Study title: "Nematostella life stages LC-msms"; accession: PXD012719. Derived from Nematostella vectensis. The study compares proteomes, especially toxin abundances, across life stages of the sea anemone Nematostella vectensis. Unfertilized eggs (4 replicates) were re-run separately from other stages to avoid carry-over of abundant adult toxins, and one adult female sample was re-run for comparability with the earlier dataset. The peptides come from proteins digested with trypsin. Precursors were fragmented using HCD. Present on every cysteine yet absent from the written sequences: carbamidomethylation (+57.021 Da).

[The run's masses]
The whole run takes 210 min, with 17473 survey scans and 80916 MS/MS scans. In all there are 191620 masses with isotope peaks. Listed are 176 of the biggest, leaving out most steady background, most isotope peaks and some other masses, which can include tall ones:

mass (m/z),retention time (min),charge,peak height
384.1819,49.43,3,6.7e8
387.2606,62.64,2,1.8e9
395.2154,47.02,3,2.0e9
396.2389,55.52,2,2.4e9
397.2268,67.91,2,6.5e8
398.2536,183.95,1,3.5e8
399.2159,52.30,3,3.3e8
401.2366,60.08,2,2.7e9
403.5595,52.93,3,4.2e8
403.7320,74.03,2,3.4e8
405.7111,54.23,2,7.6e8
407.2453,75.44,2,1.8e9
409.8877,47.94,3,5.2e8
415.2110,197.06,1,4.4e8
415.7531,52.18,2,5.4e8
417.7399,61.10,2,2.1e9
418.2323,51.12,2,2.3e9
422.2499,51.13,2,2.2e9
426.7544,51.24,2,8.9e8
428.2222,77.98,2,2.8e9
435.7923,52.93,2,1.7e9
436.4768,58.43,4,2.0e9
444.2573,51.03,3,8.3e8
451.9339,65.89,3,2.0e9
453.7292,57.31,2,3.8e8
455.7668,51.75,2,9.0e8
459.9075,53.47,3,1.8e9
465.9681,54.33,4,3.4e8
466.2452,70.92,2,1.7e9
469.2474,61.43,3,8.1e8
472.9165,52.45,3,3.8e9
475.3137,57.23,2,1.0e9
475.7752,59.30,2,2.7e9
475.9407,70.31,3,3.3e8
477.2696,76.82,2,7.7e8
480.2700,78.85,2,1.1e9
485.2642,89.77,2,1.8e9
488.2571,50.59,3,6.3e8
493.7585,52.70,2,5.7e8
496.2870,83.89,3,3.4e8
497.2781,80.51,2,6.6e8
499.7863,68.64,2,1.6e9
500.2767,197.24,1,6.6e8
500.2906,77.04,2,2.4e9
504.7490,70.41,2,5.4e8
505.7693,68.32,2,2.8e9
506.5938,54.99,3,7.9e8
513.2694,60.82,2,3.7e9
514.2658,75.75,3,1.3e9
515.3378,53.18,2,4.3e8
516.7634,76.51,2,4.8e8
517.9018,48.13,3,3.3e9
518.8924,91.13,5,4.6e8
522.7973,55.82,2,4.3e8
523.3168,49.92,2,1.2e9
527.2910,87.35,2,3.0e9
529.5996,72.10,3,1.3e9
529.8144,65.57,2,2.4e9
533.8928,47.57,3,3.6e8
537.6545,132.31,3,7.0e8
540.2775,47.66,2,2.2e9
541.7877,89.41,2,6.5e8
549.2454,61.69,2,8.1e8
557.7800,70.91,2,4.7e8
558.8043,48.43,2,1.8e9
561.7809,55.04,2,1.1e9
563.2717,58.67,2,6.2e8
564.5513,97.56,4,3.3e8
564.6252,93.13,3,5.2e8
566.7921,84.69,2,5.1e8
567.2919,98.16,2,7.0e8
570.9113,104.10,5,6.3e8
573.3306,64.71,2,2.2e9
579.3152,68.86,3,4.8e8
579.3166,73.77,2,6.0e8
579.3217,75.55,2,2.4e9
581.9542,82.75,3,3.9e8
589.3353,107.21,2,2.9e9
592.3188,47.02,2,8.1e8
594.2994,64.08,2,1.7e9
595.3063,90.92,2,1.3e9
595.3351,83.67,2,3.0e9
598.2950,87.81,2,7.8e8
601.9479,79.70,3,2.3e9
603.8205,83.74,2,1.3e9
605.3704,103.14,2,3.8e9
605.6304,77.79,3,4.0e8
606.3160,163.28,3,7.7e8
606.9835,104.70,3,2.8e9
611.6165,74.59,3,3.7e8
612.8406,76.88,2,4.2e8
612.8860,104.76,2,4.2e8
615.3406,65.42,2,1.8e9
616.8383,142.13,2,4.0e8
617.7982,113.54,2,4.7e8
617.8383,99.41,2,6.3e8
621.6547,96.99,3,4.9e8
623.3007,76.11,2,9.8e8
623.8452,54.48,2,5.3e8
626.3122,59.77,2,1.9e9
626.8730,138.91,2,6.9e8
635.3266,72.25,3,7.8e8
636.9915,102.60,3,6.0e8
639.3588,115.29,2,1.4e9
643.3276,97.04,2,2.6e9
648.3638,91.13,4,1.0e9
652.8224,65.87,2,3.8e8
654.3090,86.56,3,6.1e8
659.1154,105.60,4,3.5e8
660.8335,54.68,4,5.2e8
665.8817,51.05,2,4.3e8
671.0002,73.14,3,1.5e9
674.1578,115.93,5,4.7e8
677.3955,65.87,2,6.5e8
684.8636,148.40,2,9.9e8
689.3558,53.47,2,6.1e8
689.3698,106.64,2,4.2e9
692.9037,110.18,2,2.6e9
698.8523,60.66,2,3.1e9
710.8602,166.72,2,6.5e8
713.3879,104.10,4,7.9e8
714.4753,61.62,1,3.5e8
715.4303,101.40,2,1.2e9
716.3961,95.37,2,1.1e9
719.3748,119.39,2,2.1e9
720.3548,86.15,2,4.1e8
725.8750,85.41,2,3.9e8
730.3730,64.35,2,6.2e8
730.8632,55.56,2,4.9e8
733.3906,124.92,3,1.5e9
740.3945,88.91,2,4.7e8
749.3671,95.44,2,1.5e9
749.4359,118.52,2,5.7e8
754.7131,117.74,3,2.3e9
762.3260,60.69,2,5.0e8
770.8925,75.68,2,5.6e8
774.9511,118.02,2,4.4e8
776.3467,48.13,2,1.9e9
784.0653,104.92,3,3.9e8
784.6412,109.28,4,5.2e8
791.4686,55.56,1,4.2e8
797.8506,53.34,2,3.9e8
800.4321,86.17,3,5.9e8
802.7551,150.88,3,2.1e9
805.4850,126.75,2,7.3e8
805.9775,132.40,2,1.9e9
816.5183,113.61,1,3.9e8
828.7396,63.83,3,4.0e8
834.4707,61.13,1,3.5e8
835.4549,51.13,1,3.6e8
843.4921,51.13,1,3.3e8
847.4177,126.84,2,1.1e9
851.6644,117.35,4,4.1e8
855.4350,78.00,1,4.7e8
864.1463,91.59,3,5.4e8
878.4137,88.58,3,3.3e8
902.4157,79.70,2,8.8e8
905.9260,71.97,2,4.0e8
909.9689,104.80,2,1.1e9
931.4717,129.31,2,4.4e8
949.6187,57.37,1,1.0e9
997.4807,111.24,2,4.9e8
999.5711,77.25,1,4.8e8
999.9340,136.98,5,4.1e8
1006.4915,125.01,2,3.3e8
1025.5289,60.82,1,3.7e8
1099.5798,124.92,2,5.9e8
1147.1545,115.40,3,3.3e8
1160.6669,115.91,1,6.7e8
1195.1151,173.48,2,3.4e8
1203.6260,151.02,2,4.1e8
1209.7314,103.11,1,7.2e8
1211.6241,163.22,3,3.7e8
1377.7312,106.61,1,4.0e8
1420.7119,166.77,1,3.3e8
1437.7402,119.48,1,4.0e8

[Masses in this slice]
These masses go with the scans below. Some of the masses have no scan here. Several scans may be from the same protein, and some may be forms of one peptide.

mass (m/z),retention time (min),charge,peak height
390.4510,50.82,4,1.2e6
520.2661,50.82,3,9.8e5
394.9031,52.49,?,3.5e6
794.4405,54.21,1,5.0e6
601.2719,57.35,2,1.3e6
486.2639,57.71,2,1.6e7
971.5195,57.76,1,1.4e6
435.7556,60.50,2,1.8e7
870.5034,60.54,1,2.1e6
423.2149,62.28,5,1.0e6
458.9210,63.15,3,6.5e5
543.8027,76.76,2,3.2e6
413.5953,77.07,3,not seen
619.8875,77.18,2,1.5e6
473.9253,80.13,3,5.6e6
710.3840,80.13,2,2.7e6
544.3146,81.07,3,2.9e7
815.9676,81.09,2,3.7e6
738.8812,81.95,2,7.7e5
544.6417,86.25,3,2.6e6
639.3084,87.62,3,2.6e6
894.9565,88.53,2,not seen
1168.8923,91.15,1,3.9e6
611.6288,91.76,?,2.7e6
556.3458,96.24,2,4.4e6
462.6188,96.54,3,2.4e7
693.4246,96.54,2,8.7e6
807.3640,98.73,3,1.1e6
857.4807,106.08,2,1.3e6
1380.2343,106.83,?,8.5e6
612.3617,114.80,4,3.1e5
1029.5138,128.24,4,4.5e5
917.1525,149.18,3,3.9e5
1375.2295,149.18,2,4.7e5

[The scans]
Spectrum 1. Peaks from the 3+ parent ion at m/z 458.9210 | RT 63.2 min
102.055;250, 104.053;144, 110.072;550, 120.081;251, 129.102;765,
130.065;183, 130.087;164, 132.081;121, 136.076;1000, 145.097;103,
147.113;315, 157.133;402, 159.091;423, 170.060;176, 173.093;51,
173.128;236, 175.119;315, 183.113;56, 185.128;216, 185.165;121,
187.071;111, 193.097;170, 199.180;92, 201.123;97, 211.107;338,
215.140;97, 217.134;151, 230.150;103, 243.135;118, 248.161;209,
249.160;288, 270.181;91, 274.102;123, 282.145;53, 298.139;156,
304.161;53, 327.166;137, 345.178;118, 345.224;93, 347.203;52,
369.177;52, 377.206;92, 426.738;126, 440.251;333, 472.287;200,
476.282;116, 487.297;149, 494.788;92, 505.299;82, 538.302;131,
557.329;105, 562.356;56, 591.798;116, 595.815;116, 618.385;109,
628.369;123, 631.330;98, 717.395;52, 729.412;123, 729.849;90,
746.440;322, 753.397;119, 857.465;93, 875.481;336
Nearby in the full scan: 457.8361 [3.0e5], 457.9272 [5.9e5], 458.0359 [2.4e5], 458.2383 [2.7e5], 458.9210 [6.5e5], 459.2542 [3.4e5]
Annotated peaks: y1 at 147.113, y4 at 505.299, y5 at 618.385, y7 at 746.440, y8 at 875.481, y9²⁺ at 494.788, y10²⁺ at 538.302, y11²⁺ at 595.815, y12²⁺ at 631.330, b2 at 185.128, y1-H2O at 129.102, y1-NH3 at 130.087, y7-NH3 at 729.412, y8-H2O at 857.465, b3-H2O at 282.145, b4-H2O at 369.177, a2 at 157.133, internal ADS at 274.102, imm. E at 102.055
Best hit: IADSIEGALETKK (very strong, 98%)

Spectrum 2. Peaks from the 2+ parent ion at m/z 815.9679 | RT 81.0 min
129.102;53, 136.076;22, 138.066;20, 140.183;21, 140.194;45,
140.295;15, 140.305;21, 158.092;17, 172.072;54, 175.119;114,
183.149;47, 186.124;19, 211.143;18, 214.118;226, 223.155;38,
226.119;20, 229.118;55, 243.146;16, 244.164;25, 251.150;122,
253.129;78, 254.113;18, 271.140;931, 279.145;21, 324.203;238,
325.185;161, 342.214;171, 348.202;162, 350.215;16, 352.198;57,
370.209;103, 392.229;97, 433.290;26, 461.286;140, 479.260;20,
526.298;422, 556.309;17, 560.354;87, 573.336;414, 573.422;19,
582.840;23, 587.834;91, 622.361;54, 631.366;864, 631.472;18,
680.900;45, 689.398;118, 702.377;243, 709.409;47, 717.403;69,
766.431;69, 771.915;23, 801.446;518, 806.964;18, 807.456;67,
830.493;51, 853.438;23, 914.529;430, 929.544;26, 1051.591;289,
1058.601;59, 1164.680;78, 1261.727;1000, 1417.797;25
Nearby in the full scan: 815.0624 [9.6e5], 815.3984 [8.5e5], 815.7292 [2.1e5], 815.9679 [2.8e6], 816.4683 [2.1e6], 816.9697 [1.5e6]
Annotated peaks: y1 at 175.119, y5 at 573.336, y6 at 702.377, y7 at 801.446, y8 at 914.529, y9 at 1051.591, y9²⁺ at 526.298, y10 at 1164.680, y10²⁺ at 582.840, y11 at 1261.727, y11²⁺ at 631.366, y12²⁺ at 680.900, y13²⁺ at 709.409, y14²⁺ at 766.431, b2 at 214.118, b3 at 271.140, b4 at 370.209, b7 at 717.403, b8 at 830.493, b10 at 1058.601, y1-NH3 at 158.092, y5-NH3 at 556.309, y11-H2O²⁺ at 622.361, b3-H2O at 253.129, b3-NH3 at 254.113, b4-H2O at 352.198, a2 at 186.124, a3 at 243.146, a4 at 342.214, parent-H2O²⁺ at 806.964, parent-NH3²⁺ at 807.456, internal NG at 172.072, internal PL-CO at 183.149, internal PL at 211.143, internal LH-CO at 223.155, internal VE at 229.118, internal LH at 251.150, internal PLH at 348.202, internal PLHL at 461.286, internal HLVE at 479.260, internal PLHLV at 560.354, internal PLHLVE at 689.398
Best hit: VNGVPLHLVEPSTLR (very strong, 99%)

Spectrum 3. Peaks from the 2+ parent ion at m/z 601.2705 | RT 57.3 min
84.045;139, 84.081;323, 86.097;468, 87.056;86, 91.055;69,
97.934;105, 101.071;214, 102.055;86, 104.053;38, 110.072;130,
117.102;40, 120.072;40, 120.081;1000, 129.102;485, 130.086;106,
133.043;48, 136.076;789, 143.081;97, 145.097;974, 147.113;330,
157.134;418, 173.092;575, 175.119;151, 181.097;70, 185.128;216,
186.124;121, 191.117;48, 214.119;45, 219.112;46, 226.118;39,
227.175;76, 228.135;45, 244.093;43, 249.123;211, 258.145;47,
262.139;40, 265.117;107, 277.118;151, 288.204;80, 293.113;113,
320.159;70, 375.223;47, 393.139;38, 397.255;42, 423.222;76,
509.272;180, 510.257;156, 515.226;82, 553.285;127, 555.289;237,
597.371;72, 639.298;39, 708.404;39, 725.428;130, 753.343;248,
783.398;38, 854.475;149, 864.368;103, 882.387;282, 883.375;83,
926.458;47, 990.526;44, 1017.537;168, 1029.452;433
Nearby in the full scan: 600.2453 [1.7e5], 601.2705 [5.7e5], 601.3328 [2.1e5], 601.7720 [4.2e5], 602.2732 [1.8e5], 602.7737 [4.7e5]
Annotated peaks: y1 at 147.113, y3 at 423.222, y4 at 510.257, y5 at 639.298, y6 at 753.343, y7 at 882.387, y8 at 1029.452, y8²⁺ at 515.226, b2 at 173.092, b3 at 320.159, y1-H2O at 129.102, y1-NH3 at 130.086, y2-H2O at 258.145, y7-H2O at 864.368, a2 at 145.097, internal AF-CO at 191.117, internal AF at 219.112, internal EN at 244.093, internal FE-CO at 249.123, internal FE at 277.118, imm. E-H2O at 84.045, imm. K-NH3 at 84.081, imm. N at 87.056, imm. E at 102.055, imm. F at 120.081
Best hit: TAFENESFEK (very strong, 99%)

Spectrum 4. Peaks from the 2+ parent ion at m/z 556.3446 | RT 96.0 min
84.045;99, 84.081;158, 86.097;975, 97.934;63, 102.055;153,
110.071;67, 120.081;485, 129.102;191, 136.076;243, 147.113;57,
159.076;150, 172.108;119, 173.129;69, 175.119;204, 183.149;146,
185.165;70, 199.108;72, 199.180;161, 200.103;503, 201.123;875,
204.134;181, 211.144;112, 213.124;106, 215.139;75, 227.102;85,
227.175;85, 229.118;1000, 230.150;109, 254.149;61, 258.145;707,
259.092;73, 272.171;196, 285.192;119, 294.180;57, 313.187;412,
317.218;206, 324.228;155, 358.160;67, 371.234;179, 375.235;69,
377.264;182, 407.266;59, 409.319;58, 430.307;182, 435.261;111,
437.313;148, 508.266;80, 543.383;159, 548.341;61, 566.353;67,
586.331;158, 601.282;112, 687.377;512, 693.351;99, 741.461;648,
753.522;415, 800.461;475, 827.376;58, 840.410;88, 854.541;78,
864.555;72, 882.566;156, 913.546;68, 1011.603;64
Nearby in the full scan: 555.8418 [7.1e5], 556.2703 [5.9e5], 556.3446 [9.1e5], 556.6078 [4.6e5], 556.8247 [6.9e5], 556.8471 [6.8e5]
Annotated peaks: y1 at 147.113, y2 at 204.134, y3 at 317.218, y5 at 543.383, y7 at 753.522, y7²⁺ at 377.264, y8 at 882.566, y9 at 1011.603, b2 at 229.118, b3 at 358.160, y1-H2O at 129.102, y8-H2O at 864.555, a2 at 201.123, internal PIL at 324.228, internal PILL at 437.313, imm. E-H2O at 84.045, imm. K-NH3 at 84.081, imm. L/I at 86.097, imm. E at 102.055
Best hit: VEEPILLLGK at M+1 (very strong, 99%)

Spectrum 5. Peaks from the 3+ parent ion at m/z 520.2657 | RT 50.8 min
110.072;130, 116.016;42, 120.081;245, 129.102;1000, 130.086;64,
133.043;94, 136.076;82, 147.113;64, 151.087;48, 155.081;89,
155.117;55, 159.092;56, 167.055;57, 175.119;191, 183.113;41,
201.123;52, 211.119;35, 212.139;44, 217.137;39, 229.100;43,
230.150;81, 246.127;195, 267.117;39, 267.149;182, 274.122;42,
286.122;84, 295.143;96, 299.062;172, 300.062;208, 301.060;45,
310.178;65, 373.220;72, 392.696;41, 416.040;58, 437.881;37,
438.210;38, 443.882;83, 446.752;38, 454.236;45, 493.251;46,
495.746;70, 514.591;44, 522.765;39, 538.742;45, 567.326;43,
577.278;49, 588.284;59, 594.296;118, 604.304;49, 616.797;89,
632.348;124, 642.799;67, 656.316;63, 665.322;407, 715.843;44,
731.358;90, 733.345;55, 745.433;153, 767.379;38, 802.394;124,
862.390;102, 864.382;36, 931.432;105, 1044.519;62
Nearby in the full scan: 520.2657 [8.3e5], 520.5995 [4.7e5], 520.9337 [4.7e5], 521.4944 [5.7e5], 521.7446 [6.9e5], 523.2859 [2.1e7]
Annotated peaks: y1 at 175.119, y4 at 493.251, y5 at 594.296, y6 at 731.358, y7 at 802.394, y8 at 931.432, y9 at 1044.519, y9²⁺ at 522.765, y10²⁺ at 588.284, y11²⁺ at 616.797, y12²⁺ at 665.322, y12³⁺ at 443.882, y13²⁺ at 715.843, b2 at 230.150, y5-NH3 at 577.278, y7-H2O²⁺ at 392.696, y12-H2O²⁺ at 656.316, b2-H2O at 212.139, b3-NH3 at 310.178, parent-NH3³⁺ at 514.591, internal PGM at 286.122, imm. H at 110.072, imm. F at 120.081
Best hit: KTPGMLEAHTNGFR (very strong, 99%)

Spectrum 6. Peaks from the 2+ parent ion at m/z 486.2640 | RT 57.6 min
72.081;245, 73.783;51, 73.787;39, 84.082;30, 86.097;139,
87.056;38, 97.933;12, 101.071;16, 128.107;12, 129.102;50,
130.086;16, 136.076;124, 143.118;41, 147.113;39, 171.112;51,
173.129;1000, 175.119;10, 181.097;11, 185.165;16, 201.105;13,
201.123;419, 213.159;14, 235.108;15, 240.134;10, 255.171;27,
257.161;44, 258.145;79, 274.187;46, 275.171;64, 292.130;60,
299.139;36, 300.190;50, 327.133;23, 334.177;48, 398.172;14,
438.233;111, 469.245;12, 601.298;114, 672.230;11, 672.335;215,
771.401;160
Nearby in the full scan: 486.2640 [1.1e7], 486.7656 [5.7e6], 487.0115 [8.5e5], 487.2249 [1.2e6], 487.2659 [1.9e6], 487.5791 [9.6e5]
Annotated peaks: y1 at 147.113, y2 at 275.171, y3 at 438.233, y4 at 601.298, y5 at 672.335, y6 at 771.401, b2 at 201.123, b3 at 300.190, y1-H2O at 129.102, y1-NH3 at 130.086, y2-H2O at 257.161, y2-NH3 at 258.145, a2 at 173.129, internal VA-CO at 143.118, internal VA at 171.112, internal LV-CO at 185.165, internal LV at 213.159, internal AY at 235.108, internal YQ at 292.130, internal YY-CO at 299.139, internal YY at 327.133, internal VAY at 334.177, internal AYY at 398.172, imm. V at 72.081, imm. K-NH3 at 84.082, imm. L/I at 86.097, imm. Q at 101.071, imm. Y at 136.076
Best hit: SLVAYYQK (very strong, 99%)

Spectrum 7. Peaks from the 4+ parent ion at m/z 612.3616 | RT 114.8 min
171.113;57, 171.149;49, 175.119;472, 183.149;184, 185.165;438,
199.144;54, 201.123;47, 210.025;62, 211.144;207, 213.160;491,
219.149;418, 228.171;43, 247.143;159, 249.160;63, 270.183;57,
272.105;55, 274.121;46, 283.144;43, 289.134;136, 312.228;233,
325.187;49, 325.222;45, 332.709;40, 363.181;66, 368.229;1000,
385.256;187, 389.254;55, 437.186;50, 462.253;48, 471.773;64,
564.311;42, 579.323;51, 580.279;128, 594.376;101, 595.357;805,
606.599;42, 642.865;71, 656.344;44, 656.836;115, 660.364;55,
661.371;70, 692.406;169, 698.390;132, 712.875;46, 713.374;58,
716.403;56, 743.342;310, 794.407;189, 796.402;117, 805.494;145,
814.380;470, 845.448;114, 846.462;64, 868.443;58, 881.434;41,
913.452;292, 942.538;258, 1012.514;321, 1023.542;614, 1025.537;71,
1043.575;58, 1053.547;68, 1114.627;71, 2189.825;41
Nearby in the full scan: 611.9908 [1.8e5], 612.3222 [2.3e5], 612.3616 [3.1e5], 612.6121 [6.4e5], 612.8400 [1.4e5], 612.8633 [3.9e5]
Annotated peaks: y8 at 942.538, y8²⁺ at 471.773, y9 at 1043.575, y10 at 1114.627, y12²⁺ at 642.865, y13²⁺ at 716.403, b5 at 579.323, b6 at 692.406, b7 at 805.494
Best hit: KHEAIILPLFGIATPFHISTIK (strong, 90%)
Another precursor seems to contribute: VIVVAYANYGR [z=2] - y1 at 175.119, b2 at 213.160, b3 at 312.228, y5 at 580.279, y6 at 743.342, y7 at 814.380, y8 at 913.452, y9 at 1012.514

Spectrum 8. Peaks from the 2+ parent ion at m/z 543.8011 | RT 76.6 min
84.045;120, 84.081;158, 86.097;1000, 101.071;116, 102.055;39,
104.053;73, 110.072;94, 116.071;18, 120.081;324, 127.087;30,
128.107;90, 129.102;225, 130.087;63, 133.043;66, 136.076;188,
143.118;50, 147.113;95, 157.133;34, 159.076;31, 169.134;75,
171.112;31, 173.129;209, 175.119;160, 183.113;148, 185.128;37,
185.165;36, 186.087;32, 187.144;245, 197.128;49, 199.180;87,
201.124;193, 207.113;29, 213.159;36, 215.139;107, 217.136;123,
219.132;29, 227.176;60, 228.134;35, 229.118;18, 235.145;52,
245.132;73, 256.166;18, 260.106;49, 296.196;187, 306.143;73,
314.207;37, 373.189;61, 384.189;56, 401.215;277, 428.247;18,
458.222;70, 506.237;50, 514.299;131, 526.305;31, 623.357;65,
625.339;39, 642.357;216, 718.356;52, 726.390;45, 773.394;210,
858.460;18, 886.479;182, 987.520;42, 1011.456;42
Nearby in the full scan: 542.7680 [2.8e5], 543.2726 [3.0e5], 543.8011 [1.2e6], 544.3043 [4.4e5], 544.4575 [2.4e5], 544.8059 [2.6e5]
Annotated peaks: y1 at 175.119, y3 at 401.215, y4 at 514.299, y5 at 642.357, y6 at 773.394, y7 at 886.479, b2 at 201.124, b3 at 314.207, y3-NH3 at 384.189, b2-H2O at 183.113, b3-H2O at 296.196, a2 at 173.129, internal TL-CO at 187.144, internal TL-H2O at 197.128, internal TL at 215.139, internal LM-CO at 217.136, internal LM at 245.132, internal MQ at 260.106, internal LMQ at 373.189, imm. E-H2O at 84.045, imm. L/I at 86.097, imm. Q at 101.071, imm. E at 102.055, imm. M at 104.053
Best hit: VTLMQIPER (very strong, 99%)

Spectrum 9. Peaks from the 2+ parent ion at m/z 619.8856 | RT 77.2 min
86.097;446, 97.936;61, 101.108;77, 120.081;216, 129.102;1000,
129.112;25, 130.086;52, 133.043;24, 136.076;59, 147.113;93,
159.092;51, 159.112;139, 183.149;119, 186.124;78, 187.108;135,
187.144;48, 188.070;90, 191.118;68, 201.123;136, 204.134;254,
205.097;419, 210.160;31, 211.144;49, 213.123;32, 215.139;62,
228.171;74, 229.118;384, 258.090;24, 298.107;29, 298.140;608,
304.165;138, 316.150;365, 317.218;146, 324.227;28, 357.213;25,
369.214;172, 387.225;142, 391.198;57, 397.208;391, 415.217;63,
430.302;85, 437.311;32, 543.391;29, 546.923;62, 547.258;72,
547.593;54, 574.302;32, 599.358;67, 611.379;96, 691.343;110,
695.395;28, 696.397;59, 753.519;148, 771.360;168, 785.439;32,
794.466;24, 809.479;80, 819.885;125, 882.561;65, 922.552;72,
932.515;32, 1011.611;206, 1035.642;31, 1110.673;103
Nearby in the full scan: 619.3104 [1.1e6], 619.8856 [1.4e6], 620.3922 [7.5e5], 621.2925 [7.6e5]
Annotated peaks: y1 at 147.113, y2 at 204.134, y3 at 317.218, y4 at 430.302, y5 at 543.391, y7 at 753.519, y8 at 882.561, y9 at 1011.611, y10 at 1110.673, b2 at 228.171, b3 at 357.213, b6 at 696.397, b7 at 809.479, b8 at 922.552, b9 at 1035.642, y1-H2O at 129.102, y1-NH3 at 130.086, y2-H2O at 186.124, y2-NH3 at 187.108, b2-H2O at 210.160, b2-NH3 at 211.144, a1 at 101.108, parent-NH3²⁺ at 611.379, internal PIL at 324.227, internal PILL at 437.311, imm. L/I at 86.097
Best hit: KVEEPILLLGK (very strong, 99%)

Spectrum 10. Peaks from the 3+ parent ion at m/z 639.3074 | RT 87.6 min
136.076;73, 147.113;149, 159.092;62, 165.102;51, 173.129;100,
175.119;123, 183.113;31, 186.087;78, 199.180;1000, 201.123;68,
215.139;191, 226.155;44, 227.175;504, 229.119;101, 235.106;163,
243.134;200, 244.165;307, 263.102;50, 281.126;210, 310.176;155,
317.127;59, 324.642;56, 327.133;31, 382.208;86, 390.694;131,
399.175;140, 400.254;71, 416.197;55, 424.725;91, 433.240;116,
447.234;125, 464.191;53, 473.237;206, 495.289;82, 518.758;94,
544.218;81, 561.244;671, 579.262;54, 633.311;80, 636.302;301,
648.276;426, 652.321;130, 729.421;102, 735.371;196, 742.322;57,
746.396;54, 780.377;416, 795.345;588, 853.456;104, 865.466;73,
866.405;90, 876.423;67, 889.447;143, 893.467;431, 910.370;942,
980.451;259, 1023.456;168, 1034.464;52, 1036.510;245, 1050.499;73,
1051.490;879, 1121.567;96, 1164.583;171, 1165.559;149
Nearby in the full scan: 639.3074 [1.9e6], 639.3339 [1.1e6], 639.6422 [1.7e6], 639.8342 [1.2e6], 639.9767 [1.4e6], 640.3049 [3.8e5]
Annotated peaks: y1 at 175.119, y3 at 464.191, y4 at 561.244, y4²⁺ at 281.126, y5 at 648.276, y5²⁺ at 324.642, y6 at 795.345, y7 at 910.370, y8 at 1023.456, b3 at 399.175, b6 at 652.321, b7 at 780.377, b7²⁺ at 390.694, b8 at 893.467, b8²⁺ at 447.234, b10 at 1121.567, y4-NH3 at 544.218, a8 at 865.466, parent-H2O³⁺ at 633.311, internal ID-CO at 201.123, internal ID at 229.119, internal FS at 235.106, internal DF at 263.102, internal PGVQ at 382.208, internal PGVQL at 495.289
Best hit: FNHPGVQLIDFSPCER (very strong, 99%)
Another precursor seems to contribute: ILANMVYYYK [z=2] - y1 at 147.113, b2 at 227.175, y2 at 310.176, y3 at 473.237, y4 at 636.302, y5 at 735.371, y6 at 866.405, y7 at 980.451, y8 at 1051.490

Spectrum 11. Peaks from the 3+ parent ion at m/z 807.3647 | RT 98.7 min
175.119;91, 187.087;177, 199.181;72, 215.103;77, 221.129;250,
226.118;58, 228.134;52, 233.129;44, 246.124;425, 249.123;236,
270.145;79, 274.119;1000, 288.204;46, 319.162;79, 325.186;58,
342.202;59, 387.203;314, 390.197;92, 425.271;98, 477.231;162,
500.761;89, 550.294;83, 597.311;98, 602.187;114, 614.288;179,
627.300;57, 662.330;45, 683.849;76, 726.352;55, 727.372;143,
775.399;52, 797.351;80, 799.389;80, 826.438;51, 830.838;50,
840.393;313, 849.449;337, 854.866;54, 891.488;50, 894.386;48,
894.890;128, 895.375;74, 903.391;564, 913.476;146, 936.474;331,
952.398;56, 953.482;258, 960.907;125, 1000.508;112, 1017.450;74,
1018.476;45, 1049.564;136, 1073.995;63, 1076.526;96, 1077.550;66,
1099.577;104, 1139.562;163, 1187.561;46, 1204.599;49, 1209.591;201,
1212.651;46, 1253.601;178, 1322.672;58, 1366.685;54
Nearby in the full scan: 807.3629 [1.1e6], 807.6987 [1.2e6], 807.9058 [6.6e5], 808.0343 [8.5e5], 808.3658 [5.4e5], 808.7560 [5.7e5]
Annotated peaks: y3 at 319.162, y4 at 390.197, y5 at 477.231, y6 at 614.288, y7 at 727.372, y8 at 826.438, y9 at 913.476, y10 at 1076.526, y11 at 1204.599, y14²⁺ at 797.351, y15²⁺ at 854.866, y16²⁺ at 903.391, y17²⁺ at 960.907, y18²⁺ at 1017.450, y19²⁺ at 1073.995, b2 at 274.119, b3 at 387.203, y4-NH3²⁺ at 187.087, y11-NH3 at 1187.561, y16-H2O²⁺ at 894.386, y16-NH3²⁺ at 894.890, y17-NH3²⁺ at 952.398, b5-H2O at 597.311, a2 at 246.124, internal LLD at 342.202, internal PDCND at 602.187
Best hit: SWLLDPDCNDQYSVIHSAGDK (very strong, 99%)
Another precursor seems to contribute: VDATKPYPQVICLSPTYELAR [z=3] - y1 at 175.119, b2 at 215.103, b7 at 775.399, y7 at 849.449, y8 at 936.474, b9 at 1000.508, y9 at 1049.564, b10 at 1099.577, y10 at 1209.591, y11 at 1322.672

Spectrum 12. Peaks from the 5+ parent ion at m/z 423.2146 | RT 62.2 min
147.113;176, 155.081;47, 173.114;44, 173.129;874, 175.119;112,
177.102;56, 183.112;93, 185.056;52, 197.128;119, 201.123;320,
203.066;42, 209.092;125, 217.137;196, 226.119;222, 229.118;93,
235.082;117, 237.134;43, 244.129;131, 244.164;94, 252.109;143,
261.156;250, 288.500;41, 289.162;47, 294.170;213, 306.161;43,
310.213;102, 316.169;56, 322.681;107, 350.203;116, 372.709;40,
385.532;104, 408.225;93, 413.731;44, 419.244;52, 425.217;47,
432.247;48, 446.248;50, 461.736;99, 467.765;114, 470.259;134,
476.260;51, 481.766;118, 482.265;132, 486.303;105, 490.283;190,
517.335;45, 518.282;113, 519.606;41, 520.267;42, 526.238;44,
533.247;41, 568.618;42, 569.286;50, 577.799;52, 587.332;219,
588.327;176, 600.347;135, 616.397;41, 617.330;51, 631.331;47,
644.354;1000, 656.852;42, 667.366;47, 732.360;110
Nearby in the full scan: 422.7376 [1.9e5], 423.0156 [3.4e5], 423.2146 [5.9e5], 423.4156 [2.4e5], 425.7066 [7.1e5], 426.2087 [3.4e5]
Annotated peaks: y1 at 147.113, y2 at 261.156, y3 at 408.225, b2 at 229.118, b5 at 631.331, b5²⁺ at 316.169, b6²⁺ at 372.709, b7²⁺ at 446.248, b8²⁺ at 481.766, b10²⁺ at 588.327, b11²⁺ at 656.852, b14³⁺ at 568.618, y2-NH3 at 244.129, y12-NH3²⁺ at 732.360, b4-H2O at 476.260, a2 at 201.123, b8²⁺ M+1 at 482.265
Best hit: LDKHHIFAVNHFEDFNK at M+1 (very strong, 98%)

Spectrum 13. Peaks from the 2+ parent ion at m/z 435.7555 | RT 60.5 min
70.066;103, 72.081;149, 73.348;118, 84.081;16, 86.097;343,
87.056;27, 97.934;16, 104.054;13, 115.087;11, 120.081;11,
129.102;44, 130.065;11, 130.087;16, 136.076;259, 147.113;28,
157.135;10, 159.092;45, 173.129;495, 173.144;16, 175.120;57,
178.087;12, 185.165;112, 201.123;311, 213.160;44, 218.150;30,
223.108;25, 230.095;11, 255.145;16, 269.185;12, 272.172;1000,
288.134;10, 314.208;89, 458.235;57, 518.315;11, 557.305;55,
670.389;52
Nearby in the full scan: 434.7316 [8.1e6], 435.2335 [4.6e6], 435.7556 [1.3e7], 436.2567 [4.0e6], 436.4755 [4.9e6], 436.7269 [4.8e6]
Annotated peaks: y1 at 175.120, y2 at 272.172, y4 at 458.235, y5 at 557.305, y6 at 670.389, b2 at 201.123, b3 at 314.208, y2-NH3 at 255.145, a2 at 173.129, internal LV-CO at 185.165, internal LV at 213.160, imm. P at 70.066, imm. V at 72.081, imm. L/I at 86.097
Best hit: SLLVADPR (very strong, 99%)

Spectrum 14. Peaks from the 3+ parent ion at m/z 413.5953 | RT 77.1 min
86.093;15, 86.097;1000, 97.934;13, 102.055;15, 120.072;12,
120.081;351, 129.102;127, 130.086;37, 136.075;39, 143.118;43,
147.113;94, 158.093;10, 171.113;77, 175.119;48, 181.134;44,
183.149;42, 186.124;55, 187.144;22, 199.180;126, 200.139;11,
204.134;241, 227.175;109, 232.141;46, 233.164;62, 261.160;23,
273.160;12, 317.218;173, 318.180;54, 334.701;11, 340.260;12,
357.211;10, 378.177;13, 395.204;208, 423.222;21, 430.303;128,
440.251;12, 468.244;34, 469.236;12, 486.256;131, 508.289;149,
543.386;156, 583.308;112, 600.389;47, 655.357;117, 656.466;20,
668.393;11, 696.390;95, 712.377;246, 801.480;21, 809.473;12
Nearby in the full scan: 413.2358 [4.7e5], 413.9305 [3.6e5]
The same neutral mass as scan 9, in a different charge state and at about the same time. Shared peaks include scan 9's b3, b6, b7, y1, y2, y3, y4 and y5.
Annotated peaks: y1 at 147.113, y2 at 204.134, y3 at 317.218, y4 at 430.303, y5 at 543.386, y6 at 656.466, b3 at 357.211, b4 at 486.256, b5 at 583.308, b6 at 696.390, b7 at 809.473, y1-H2O at 129.102, y1-NH3 at 130.086, y2-H2O at 186.124, b4-H2O at 468.244, a6 at 668.393, internal LG-CO at 143.118, internal LG at 171.113, internal IL-CO at 199.180, internal IL at 227.175, internal ILL at 340.260, imm. L/I at 86.097, imm. E at 102.055
Best hit: KVEEPILLLGK (very strong, 99%)

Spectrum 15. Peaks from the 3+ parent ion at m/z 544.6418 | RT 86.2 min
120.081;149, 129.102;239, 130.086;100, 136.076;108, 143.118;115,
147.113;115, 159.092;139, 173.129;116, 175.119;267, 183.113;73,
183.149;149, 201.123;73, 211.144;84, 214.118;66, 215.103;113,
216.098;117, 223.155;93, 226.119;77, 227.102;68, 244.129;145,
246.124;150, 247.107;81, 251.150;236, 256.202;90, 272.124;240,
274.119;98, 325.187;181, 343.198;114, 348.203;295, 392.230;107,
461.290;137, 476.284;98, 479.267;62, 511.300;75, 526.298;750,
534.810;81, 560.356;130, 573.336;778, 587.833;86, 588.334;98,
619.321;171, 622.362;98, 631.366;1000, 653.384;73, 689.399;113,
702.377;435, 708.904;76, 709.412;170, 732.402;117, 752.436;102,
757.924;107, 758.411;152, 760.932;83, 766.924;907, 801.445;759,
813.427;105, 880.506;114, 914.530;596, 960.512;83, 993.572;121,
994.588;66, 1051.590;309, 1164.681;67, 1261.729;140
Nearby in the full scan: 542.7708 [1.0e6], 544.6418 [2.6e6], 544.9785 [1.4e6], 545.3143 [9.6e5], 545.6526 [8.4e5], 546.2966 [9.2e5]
Against scan 2, the neutral mass is about 0.98 Da heavier. Recurring here: that scan's y7, y8, y9, y9²⁺, y10, y11, y11²⁺ and y13²⁺. Moved by the same mass, divided by the ion's charge: scan 2's b2 to 215.103, b3 to 272.124, y14²⁺ to 766.924.
Annotated peaks: y1 at 175.119, y4 at 476.284, y5 at 573.336, y6 at 702.377, y7 at 801.445, y8 at 914.530, y9 at 1051.590, y9²⁺ at 526.298, y10 at 1164.681, y11 at 1261.729, y11²⁺ at 631.366, y13²⁺ at 709.412, y14²⁺ at 766.924, b2 at 215.103, b3 at 272.124, y11-H2O²⁺ at 622.362, y14-H2O²⁺ at 757.924, y14-NH3²⁺ at 758.411, a3 at 244.129, internal PL-CO at 183.149, internal PL at 211.144, internal LH-CO at 223.155, internal EP at 227.102, internal LH at 251.150, internal PLH at 348.203, internal PLHL at 461.290, internal PLHLV at 560.356, internal PLHLVE at 689.399
Best hit: VN(deam)GVPLHLVEPSTLR (very strong, 99%)

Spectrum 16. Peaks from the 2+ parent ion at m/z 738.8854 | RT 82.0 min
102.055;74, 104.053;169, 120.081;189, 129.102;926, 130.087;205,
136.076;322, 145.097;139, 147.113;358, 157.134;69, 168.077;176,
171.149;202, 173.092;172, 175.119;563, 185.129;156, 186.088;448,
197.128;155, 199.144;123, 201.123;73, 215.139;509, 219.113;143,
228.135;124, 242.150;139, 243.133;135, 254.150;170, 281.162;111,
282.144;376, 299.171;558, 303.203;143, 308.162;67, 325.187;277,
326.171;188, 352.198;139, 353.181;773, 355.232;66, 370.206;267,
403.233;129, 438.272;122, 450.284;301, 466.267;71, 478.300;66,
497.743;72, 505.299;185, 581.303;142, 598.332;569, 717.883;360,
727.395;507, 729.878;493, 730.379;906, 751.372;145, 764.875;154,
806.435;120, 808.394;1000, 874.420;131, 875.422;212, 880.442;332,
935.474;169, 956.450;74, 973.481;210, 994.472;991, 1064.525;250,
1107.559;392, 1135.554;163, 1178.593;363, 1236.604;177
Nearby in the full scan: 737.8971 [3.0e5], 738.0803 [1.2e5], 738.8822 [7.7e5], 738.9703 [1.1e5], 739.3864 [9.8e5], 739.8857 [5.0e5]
Annotated peaks: y1 at 175.119, y3 at 450.284, y6 at 751.372, y7 at 808.394, y8 at 994.472, y8²⁺ at 497.743, y9 at 1107.559, y10 at 1178.593, b2 at 186.088, b3 at 299.171, b4 at 370.206, b2-H2O at 168.077, b3-H2O at 281.162, b3-NH3 at 282.144, b4-H2O at 352.198, b4-NH3 at 353.181, b5-NH3 at 466.267, parent-H2O²⁺ at 729.878, parent-NH3²⁺ at 730.379, internal IA-CO at 157.134, internal IA at 185.129, internal GIA at 242.150, internal GIAL at 355.232, imm. E at 102.055, imm. F at 120.081
Best hit: QGIALWGGEDFKR (very strong, 99%)

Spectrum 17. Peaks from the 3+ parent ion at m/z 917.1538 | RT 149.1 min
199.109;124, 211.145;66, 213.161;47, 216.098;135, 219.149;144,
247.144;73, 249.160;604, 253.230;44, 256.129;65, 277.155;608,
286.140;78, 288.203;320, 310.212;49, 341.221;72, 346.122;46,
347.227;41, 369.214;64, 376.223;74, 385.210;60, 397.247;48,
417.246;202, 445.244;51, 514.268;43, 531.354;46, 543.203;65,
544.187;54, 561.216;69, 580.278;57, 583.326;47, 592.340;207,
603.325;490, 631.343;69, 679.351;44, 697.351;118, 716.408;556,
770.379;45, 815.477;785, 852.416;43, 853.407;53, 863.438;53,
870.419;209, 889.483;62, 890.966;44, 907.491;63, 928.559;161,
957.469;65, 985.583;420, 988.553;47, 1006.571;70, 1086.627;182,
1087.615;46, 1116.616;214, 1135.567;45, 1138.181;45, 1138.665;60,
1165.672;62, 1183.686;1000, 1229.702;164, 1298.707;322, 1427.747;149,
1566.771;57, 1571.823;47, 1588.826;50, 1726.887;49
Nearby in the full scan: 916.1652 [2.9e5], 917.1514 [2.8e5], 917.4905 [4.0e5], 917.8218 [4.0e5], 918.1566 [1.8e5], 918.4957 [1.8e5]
Annotated peaks: y2 at 288.203, y3 at 417.246, y4 at 603.325, y5 at 716.408, y6 at 815.477, y7 at 928.559, y8 at 985.583, y9 at 1086.627, y10 at 1183.686, y10²⁺ at 592.340, y11 at 1298.707, y12 at 1427.747, b2 at 277.155, b3 at 376.223, b6 at 697.351, b8 at 907.491, b9 at 1006.571, b14 at 1566.771, y10-H2O at 1165.672, y15-H2O²⁺ at 863.438, b4-H2O at 445.244, b6-H2O at 679.351, b8-H2O at 889.483, b9-H2O at 988.553, a2 at 249.160, internal PT at 199.109, internal PI at 211.145, internal LV at 213.161, internal TN at 216.098, internal PTG at 256.129, internal PIV at 310.212, internal TED at 346.122, internal PTGI at 369.214, internal SPIV at 397.247
Best hit: YLVSFSPIVTNTEDPTGIVIWEIR (very strong, 99%)

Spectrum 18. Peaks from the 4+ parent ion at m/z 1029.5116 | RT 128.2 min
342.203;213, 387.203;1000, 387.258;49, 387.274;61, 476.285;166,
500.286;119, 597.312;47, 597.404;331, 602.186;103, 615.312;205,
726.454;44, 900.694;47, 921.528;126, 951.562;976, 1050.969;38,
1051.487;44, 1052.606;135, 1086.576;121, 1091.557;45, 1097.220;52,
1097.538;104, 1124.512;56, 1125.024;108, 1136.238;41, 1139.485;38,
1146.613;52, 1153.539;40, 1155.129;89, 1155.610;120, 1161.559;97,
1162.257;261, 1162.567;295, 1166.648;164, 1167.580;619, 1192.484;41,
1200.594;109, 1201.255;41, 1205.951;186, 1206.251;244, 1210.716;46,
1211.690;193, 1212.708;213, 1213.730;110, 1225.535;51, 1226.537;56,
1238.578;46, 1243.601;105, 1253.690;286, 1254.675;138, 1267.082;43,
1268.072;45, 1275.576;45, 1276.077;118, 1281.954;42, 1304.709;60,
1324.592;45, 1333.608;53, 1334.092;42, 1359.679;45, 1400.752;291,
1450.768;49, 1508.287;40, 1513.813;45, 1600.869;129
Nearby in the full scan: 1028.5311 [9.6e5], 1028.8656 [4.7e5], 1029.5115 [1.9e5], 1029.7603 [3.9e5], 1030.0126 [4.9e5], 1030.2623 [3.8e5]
Annotated peaks: y3 at 387.274, y5 at 597.404, y6 at 726.454, y8 at 951.562, y8²⁺ at 476.285, y9 at 1052.606, y10 at 1166.648, y11 at 1253.690, y12 at 1400.752, y13 at 1513.813, y14 at 1600.869, y16²⁺ at 921.528, y20²⁺ at 1086.576, y21²⁺ at 1155.129, y24²⁺ at 1304.709, y31³⁺ at 1167.580, b3 at 387.203, b4 at 500.286, b5 at 615.312, b18²⁺ at 1051.487, b33³⁺ at 1243.601, y21-NH3²⁺ at 1146.613, b5-H2O at 597.312, internal LLD at 342.203, internal PDCND at 602.186
Best hit: SWLLDPDCNDQYSVIHSAGDKLSIFSNTPQEPILVR (very strong, 99%)

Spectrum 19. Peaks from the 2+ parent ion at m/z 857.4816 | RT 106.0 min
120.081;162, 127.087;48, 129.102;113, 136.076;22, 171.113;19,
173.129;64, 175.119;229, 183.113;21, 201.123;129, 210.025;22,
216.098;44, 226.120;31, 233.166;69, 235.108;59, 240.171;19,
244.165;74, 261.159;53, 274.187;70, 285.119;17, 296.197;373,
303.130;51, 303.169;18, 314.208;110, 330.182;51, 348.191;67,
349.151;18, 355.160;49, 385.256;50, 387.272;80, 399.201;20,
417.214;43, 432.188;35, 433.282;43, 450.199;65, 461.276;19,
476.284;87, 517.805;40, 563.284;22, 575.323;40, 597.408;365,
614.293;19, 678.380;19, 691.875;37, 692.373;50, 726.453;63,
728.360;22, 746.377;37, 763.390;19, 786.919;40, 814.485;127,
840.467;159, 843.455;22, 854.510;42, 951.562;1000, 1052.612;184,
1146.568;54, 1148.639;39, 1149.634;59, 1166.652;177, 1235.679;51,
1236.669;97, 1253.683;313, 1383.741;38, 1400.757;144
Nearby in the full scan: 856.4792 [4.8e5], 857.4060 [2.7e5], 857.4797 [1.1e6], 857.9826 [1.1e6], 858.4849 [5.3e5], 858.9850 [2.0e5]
Against scan 18, the neutral mass is about 2401.07 Da lighter. Recurring here: scan 18's y5, y6, y8, y8²⁺, y9, y10, y11 and y12.
Annotated peaks: y1 at 175.119, y2 at 274.187, y3 at 387.272, y5 at 597.408, y6 at 726.453, y7 at 854.510, y8 at 951.562, y8²⁺ at 476.284, y9 at 1052.612, y10 at 1166.652, y11 at 1253.683, y12 at 1400.757, b2 at 201.123, b3 at 314.208, b4 at 461.276, b7 at 763.390, y9-H2O²⁺ at 517.805, y10-H2O at 1148.639, y10-NH3 at 1149.634, y10-NH3²⁺ at 575.323, y11-H2O at 1235.679, y11-NH3 at 1236.669, y12-NH3 at 1383.741, y12-H2O²⁺ at 691.875, y12-NH3²⁺ at 692.373, b2-H2O at 183.113, b3-H2O at 296.197, b7-NH3 at 746.377, a2 at 173.129, a4 at 433.282, internal NT at 216.098, internal PQ at 226.120, internal IF-CO at 233.166, internal FS at 235.108, internal IF at 261.159, internal SNT-H2O at 285.119, internal SNT at 303.130, internal SIF-H2O at 330.182, internal SIF at 348.191, internal FSN at 349.151, internal PQE at 355.160, internal FSNT at 450.199, internal PQEPIL at 678.380, imm. F at 120.081
Best hit: LSIFSNTPQEPILVR (very strong, 99%)

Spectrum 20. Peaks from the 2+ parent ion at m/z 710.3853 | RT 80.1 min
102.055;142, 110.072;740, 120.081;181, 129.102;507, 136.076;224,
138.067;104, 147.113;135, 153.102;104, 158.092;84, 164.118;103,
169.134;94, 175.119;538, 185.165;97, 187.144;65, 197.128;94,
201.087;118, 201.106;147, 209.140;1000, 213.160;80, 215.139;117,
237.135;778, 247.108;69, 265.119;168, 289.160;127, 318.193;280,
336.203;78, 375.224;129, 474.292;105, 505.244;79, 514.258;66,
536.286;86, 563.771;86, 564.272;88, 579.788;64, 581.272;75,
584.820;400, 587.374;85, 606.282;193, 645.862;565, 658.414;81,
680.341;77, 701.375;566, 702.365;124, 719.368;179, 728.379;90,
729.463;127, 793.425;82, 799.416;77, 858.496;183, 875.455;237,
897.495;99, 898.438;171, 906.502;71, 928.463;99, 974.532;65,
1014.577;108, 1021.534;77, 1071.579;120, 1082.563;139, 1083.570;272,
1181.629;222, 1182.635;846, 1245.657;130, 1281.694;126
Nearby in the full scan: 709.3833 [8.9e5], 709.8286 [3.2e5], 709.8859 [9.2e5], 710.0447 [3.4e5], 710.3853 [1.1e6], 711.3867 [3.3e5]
Annotated peaks: y1 at 175.119, y4 at 581.272, y5 at 680.341, y6 at 793.425, y7 at 906.502, y8 at 1021.534, y10²⁺ at 645.862, b4 at 514.258, b10 at 1245.657, y1-NH3 at 158.092, a1 at 102.055, a2 at 215.139, parent-H2O²⁺ at 701.375, imm. Y at 136.076
Best hit: EIRDILVQYDR (very strong, 99%)

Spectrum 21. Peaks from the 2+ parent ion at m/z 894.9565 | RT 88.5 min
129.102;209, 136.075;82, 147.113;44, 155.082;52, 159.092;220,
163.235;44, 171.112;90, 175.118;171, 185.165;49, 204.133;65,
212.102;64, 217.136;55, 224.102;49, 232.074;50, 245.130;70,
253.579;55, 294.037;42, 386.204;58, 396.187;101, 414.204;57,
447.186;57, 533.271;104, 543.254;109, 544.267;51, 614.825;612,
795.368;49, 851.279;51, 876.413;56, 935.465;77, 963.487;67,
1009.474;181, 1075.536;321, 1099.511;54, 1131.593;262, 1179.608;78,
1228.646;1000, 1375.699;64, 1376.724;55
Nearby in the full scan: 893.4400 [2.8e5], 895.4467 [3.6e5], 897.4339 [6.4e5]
Annotated peaks: y1 at 175.118, y8 at 963.487, y10 at 1131.593, y11 at 1228.646, y11²⁺ at 614.825, y12 at 1375.699, b5 at 414.204, b5-H2O at 396.187, b6-H2O at 543.254, a2 at 171.112, a5 at 386.204, internal PG at 155.082, internal FP at 245.130
Best hit: TPGSAFPPAQNLNTAFR (strong, 90%)

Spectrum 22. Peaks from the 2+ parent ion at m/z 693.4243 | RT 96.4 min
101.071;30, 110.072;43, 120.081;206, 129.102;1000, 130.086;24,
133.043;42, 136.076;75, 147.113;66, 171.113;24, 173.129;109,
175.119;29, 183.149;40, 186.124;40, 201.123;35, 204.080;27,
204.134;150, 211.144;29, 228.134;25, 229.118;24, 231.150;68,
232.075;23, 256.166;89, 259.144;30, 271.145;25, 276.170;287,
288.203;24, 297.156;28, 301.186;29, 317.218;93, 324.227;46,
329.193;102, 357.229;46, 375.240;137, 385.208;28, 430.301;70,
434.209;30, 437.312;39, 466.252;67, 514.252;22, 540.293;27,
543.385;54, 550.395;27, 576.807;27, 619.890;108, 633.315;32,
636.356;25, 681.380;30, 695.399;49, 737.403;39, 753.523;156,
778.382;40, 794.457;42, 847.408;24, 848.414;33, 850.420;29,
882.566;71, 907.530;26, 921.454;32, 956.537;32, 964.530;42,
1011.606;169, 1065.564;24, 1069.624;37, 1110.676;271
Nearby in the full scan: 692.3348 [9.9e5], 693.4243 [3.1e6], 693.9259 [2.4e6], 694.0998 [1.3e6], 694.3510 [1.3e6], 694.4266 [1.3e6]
Relative to scan 14, this peptide measures about 147.07 Da heavier. The peaks in common include that scan's y1, y2, y3, y4 and y5. Moved by the same mass: scan 14's b7 to 956.537 (b8 here).
Annotated peaks: y1 at 147.113, y2 at 204.134, y3 at 317.218, y4 at 430.301, y5 at 543.385, y7 at 753.523, y8 at 882.566, y9 at 1011.606, y10 at 1110.676, y11²⁺ at 619.890, b2 at 276.170, b3 at 375.240, b8 at 956.537, b9 at 1069.624, y1-H2O at 129.102, y1-NH3 at 130.086, y2-H2O at 186.124, b2-NH3 at 259.144, b3-H2O at 357.229, internal LG at 171.113, internal PI-CO at 183.149, internal VE-CO at 201.123, internal PI at 211.144, internal VE at 229.118, internal PIL at 324.227, internal PILL at 437.312, internal PILLL at 550.395, imm. F at 120.081
Best hit: FKVEEPILLLGK (very strong, 99%)

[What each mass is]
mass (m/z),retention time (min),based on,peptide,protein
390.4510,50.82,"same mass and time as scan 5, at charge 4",KTPGMLEAHTNGFR,FACT complex subunit (A7SV15)
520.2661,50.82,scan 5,KTPGMLEAHTNGFR,FACT complex subunit (A7SV15)
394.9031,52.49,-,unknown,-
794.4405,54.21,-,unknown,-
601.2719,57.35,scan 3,TAFENESFEK,FACT complex subunit (A7SV15)
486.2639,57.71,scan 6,SLVAYYQK,Small ribosomal subunit protein uS9 (A7SGN4)
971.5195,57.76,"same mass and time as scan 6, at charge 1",SLVAYYQK,Small ribosomal subunit protein uS9 (A7SGN4)
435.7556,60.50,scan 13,SLLVADPR,Small ribosomal subunit protein uS9 (A7SGN4)
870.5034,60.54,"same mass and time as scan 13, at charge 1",SLLVADPR,Small ribosomal subunit protein uS9 (A7SGN4)
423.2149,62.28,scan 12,LDKHHIFAVNHFEDFNK at M+1,RRM domain-containing protein (A7SCN6)
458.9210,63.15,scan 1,IADSIEGALETKK,FACT complex subunit (A7SV15)
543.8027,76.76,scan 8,VTLMQIPER,RRM domain-containing protein (A7SCN6)
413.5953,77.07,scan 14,KVEEPILLLGK,Small ribosomal subunit protein uS9 (A7SGN4)
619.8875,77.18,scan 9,KVEEPILLLGK,Small ribosomal subunit protein uS9 (A7SGN4)
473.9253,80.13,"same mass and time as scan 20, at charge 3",EIRDILVQYDR,Small ribosomal subunit protein uS9 (A7SGN4)
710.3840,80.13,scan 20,EIRDILVQYDR,Small ribosomal subunit protein uS9 (A7SGN4)
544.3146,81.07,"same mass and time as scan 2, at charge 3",VNGVPLHLVEPSTLR,Small ribosomal subunit protein uS9 (A7SGN4)
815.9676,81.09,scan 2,VNGVPLHLVEPSTLR,Small ribosomal subunit protein uS9 (A7SGN4)
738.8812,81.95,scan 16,QGIALWGGEDFKR,RRM domain-containing protein (A7SCN6)
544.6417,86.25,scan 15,VN(deam)GVPLHLVEPSTLR,Small ribosomal subunit protein uS9 (A7SGN4)
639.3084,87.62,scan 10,FNHPGVQLIDFSPCER,RRM domain-containing protein (A7SCN6)
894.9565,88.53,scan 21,TPGSAFPPAQNLNTAFR,FACT complex subunit (A7SV15)
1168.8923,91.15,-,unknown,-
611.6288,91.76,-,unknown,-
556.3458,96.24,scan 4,VEEPILLLGK at M+1,Small ribosomal subunit protein uS9 (A7SGN4)
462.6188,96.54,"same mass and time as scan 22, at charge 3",FKVEEPILLLGK,Small ribosomal subunit protein uS9 (A7SGN4)
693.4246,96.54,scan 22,FKVEEPILLLGK,Small ribosomal subunit protein uS9 (A7SGN4)
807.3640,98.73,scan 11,SWLLDPDCNDQYSVIHSAGDK,RRM domain-containing protein (A7SCN6)
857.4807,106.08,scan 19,LSIFSNTPQEPILVR,RRM domain-containing protein (A7SCN6)
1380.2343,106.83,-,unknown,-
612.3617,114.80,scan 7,KHEAIILPLFGIATPFHISTIK,FACT complex subunit (A7SV15)
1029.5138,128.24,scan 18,SWLLDPDCNDQYSVIHSAGDKLSIFSNTPQEPILVR,RRM domain-containing protein (A7SCN6)
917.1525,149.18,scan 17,YLVSFSPIVTNTEDPTGIVIWEIR,RRM domain-containing protein (A7SCN6)
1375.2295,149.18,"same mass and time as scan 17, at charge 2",YLVSFSPIVTNTEDPTGIVIWEIR,RRM domain-containing protein (A7SCN6)

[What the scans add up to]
- Scans 1, 3, 5, 7 and 21: 5 peptides of FACT complex subunit (NEMVEDRAFT_v1g247576, A7SV15). These scans cover residues 161-170, 226-238, 545-566, 618-634 and 686-699 of its 1043 residues.
- Scans 2, 4, 6, 9, 13, 14, 15, 20 and 22: 7 peptides of Small ribosomal subunit protein uS9 (NEMVEDRAFT_v1g245162, A7SGN4). These scans cover residues 29-55, 86-93 and 102-120 of its 141 residues.
- Scans 8, 10, 11, 12, 16, 17, 18 and 19: 8 peptides of RRM domain-containing protein (NEMVEDRAFT_v1g113484, A7SCN6). These scans cover residues 89-105, 129-164, 189-201, 205-244 and 327-335 of its 647 residues.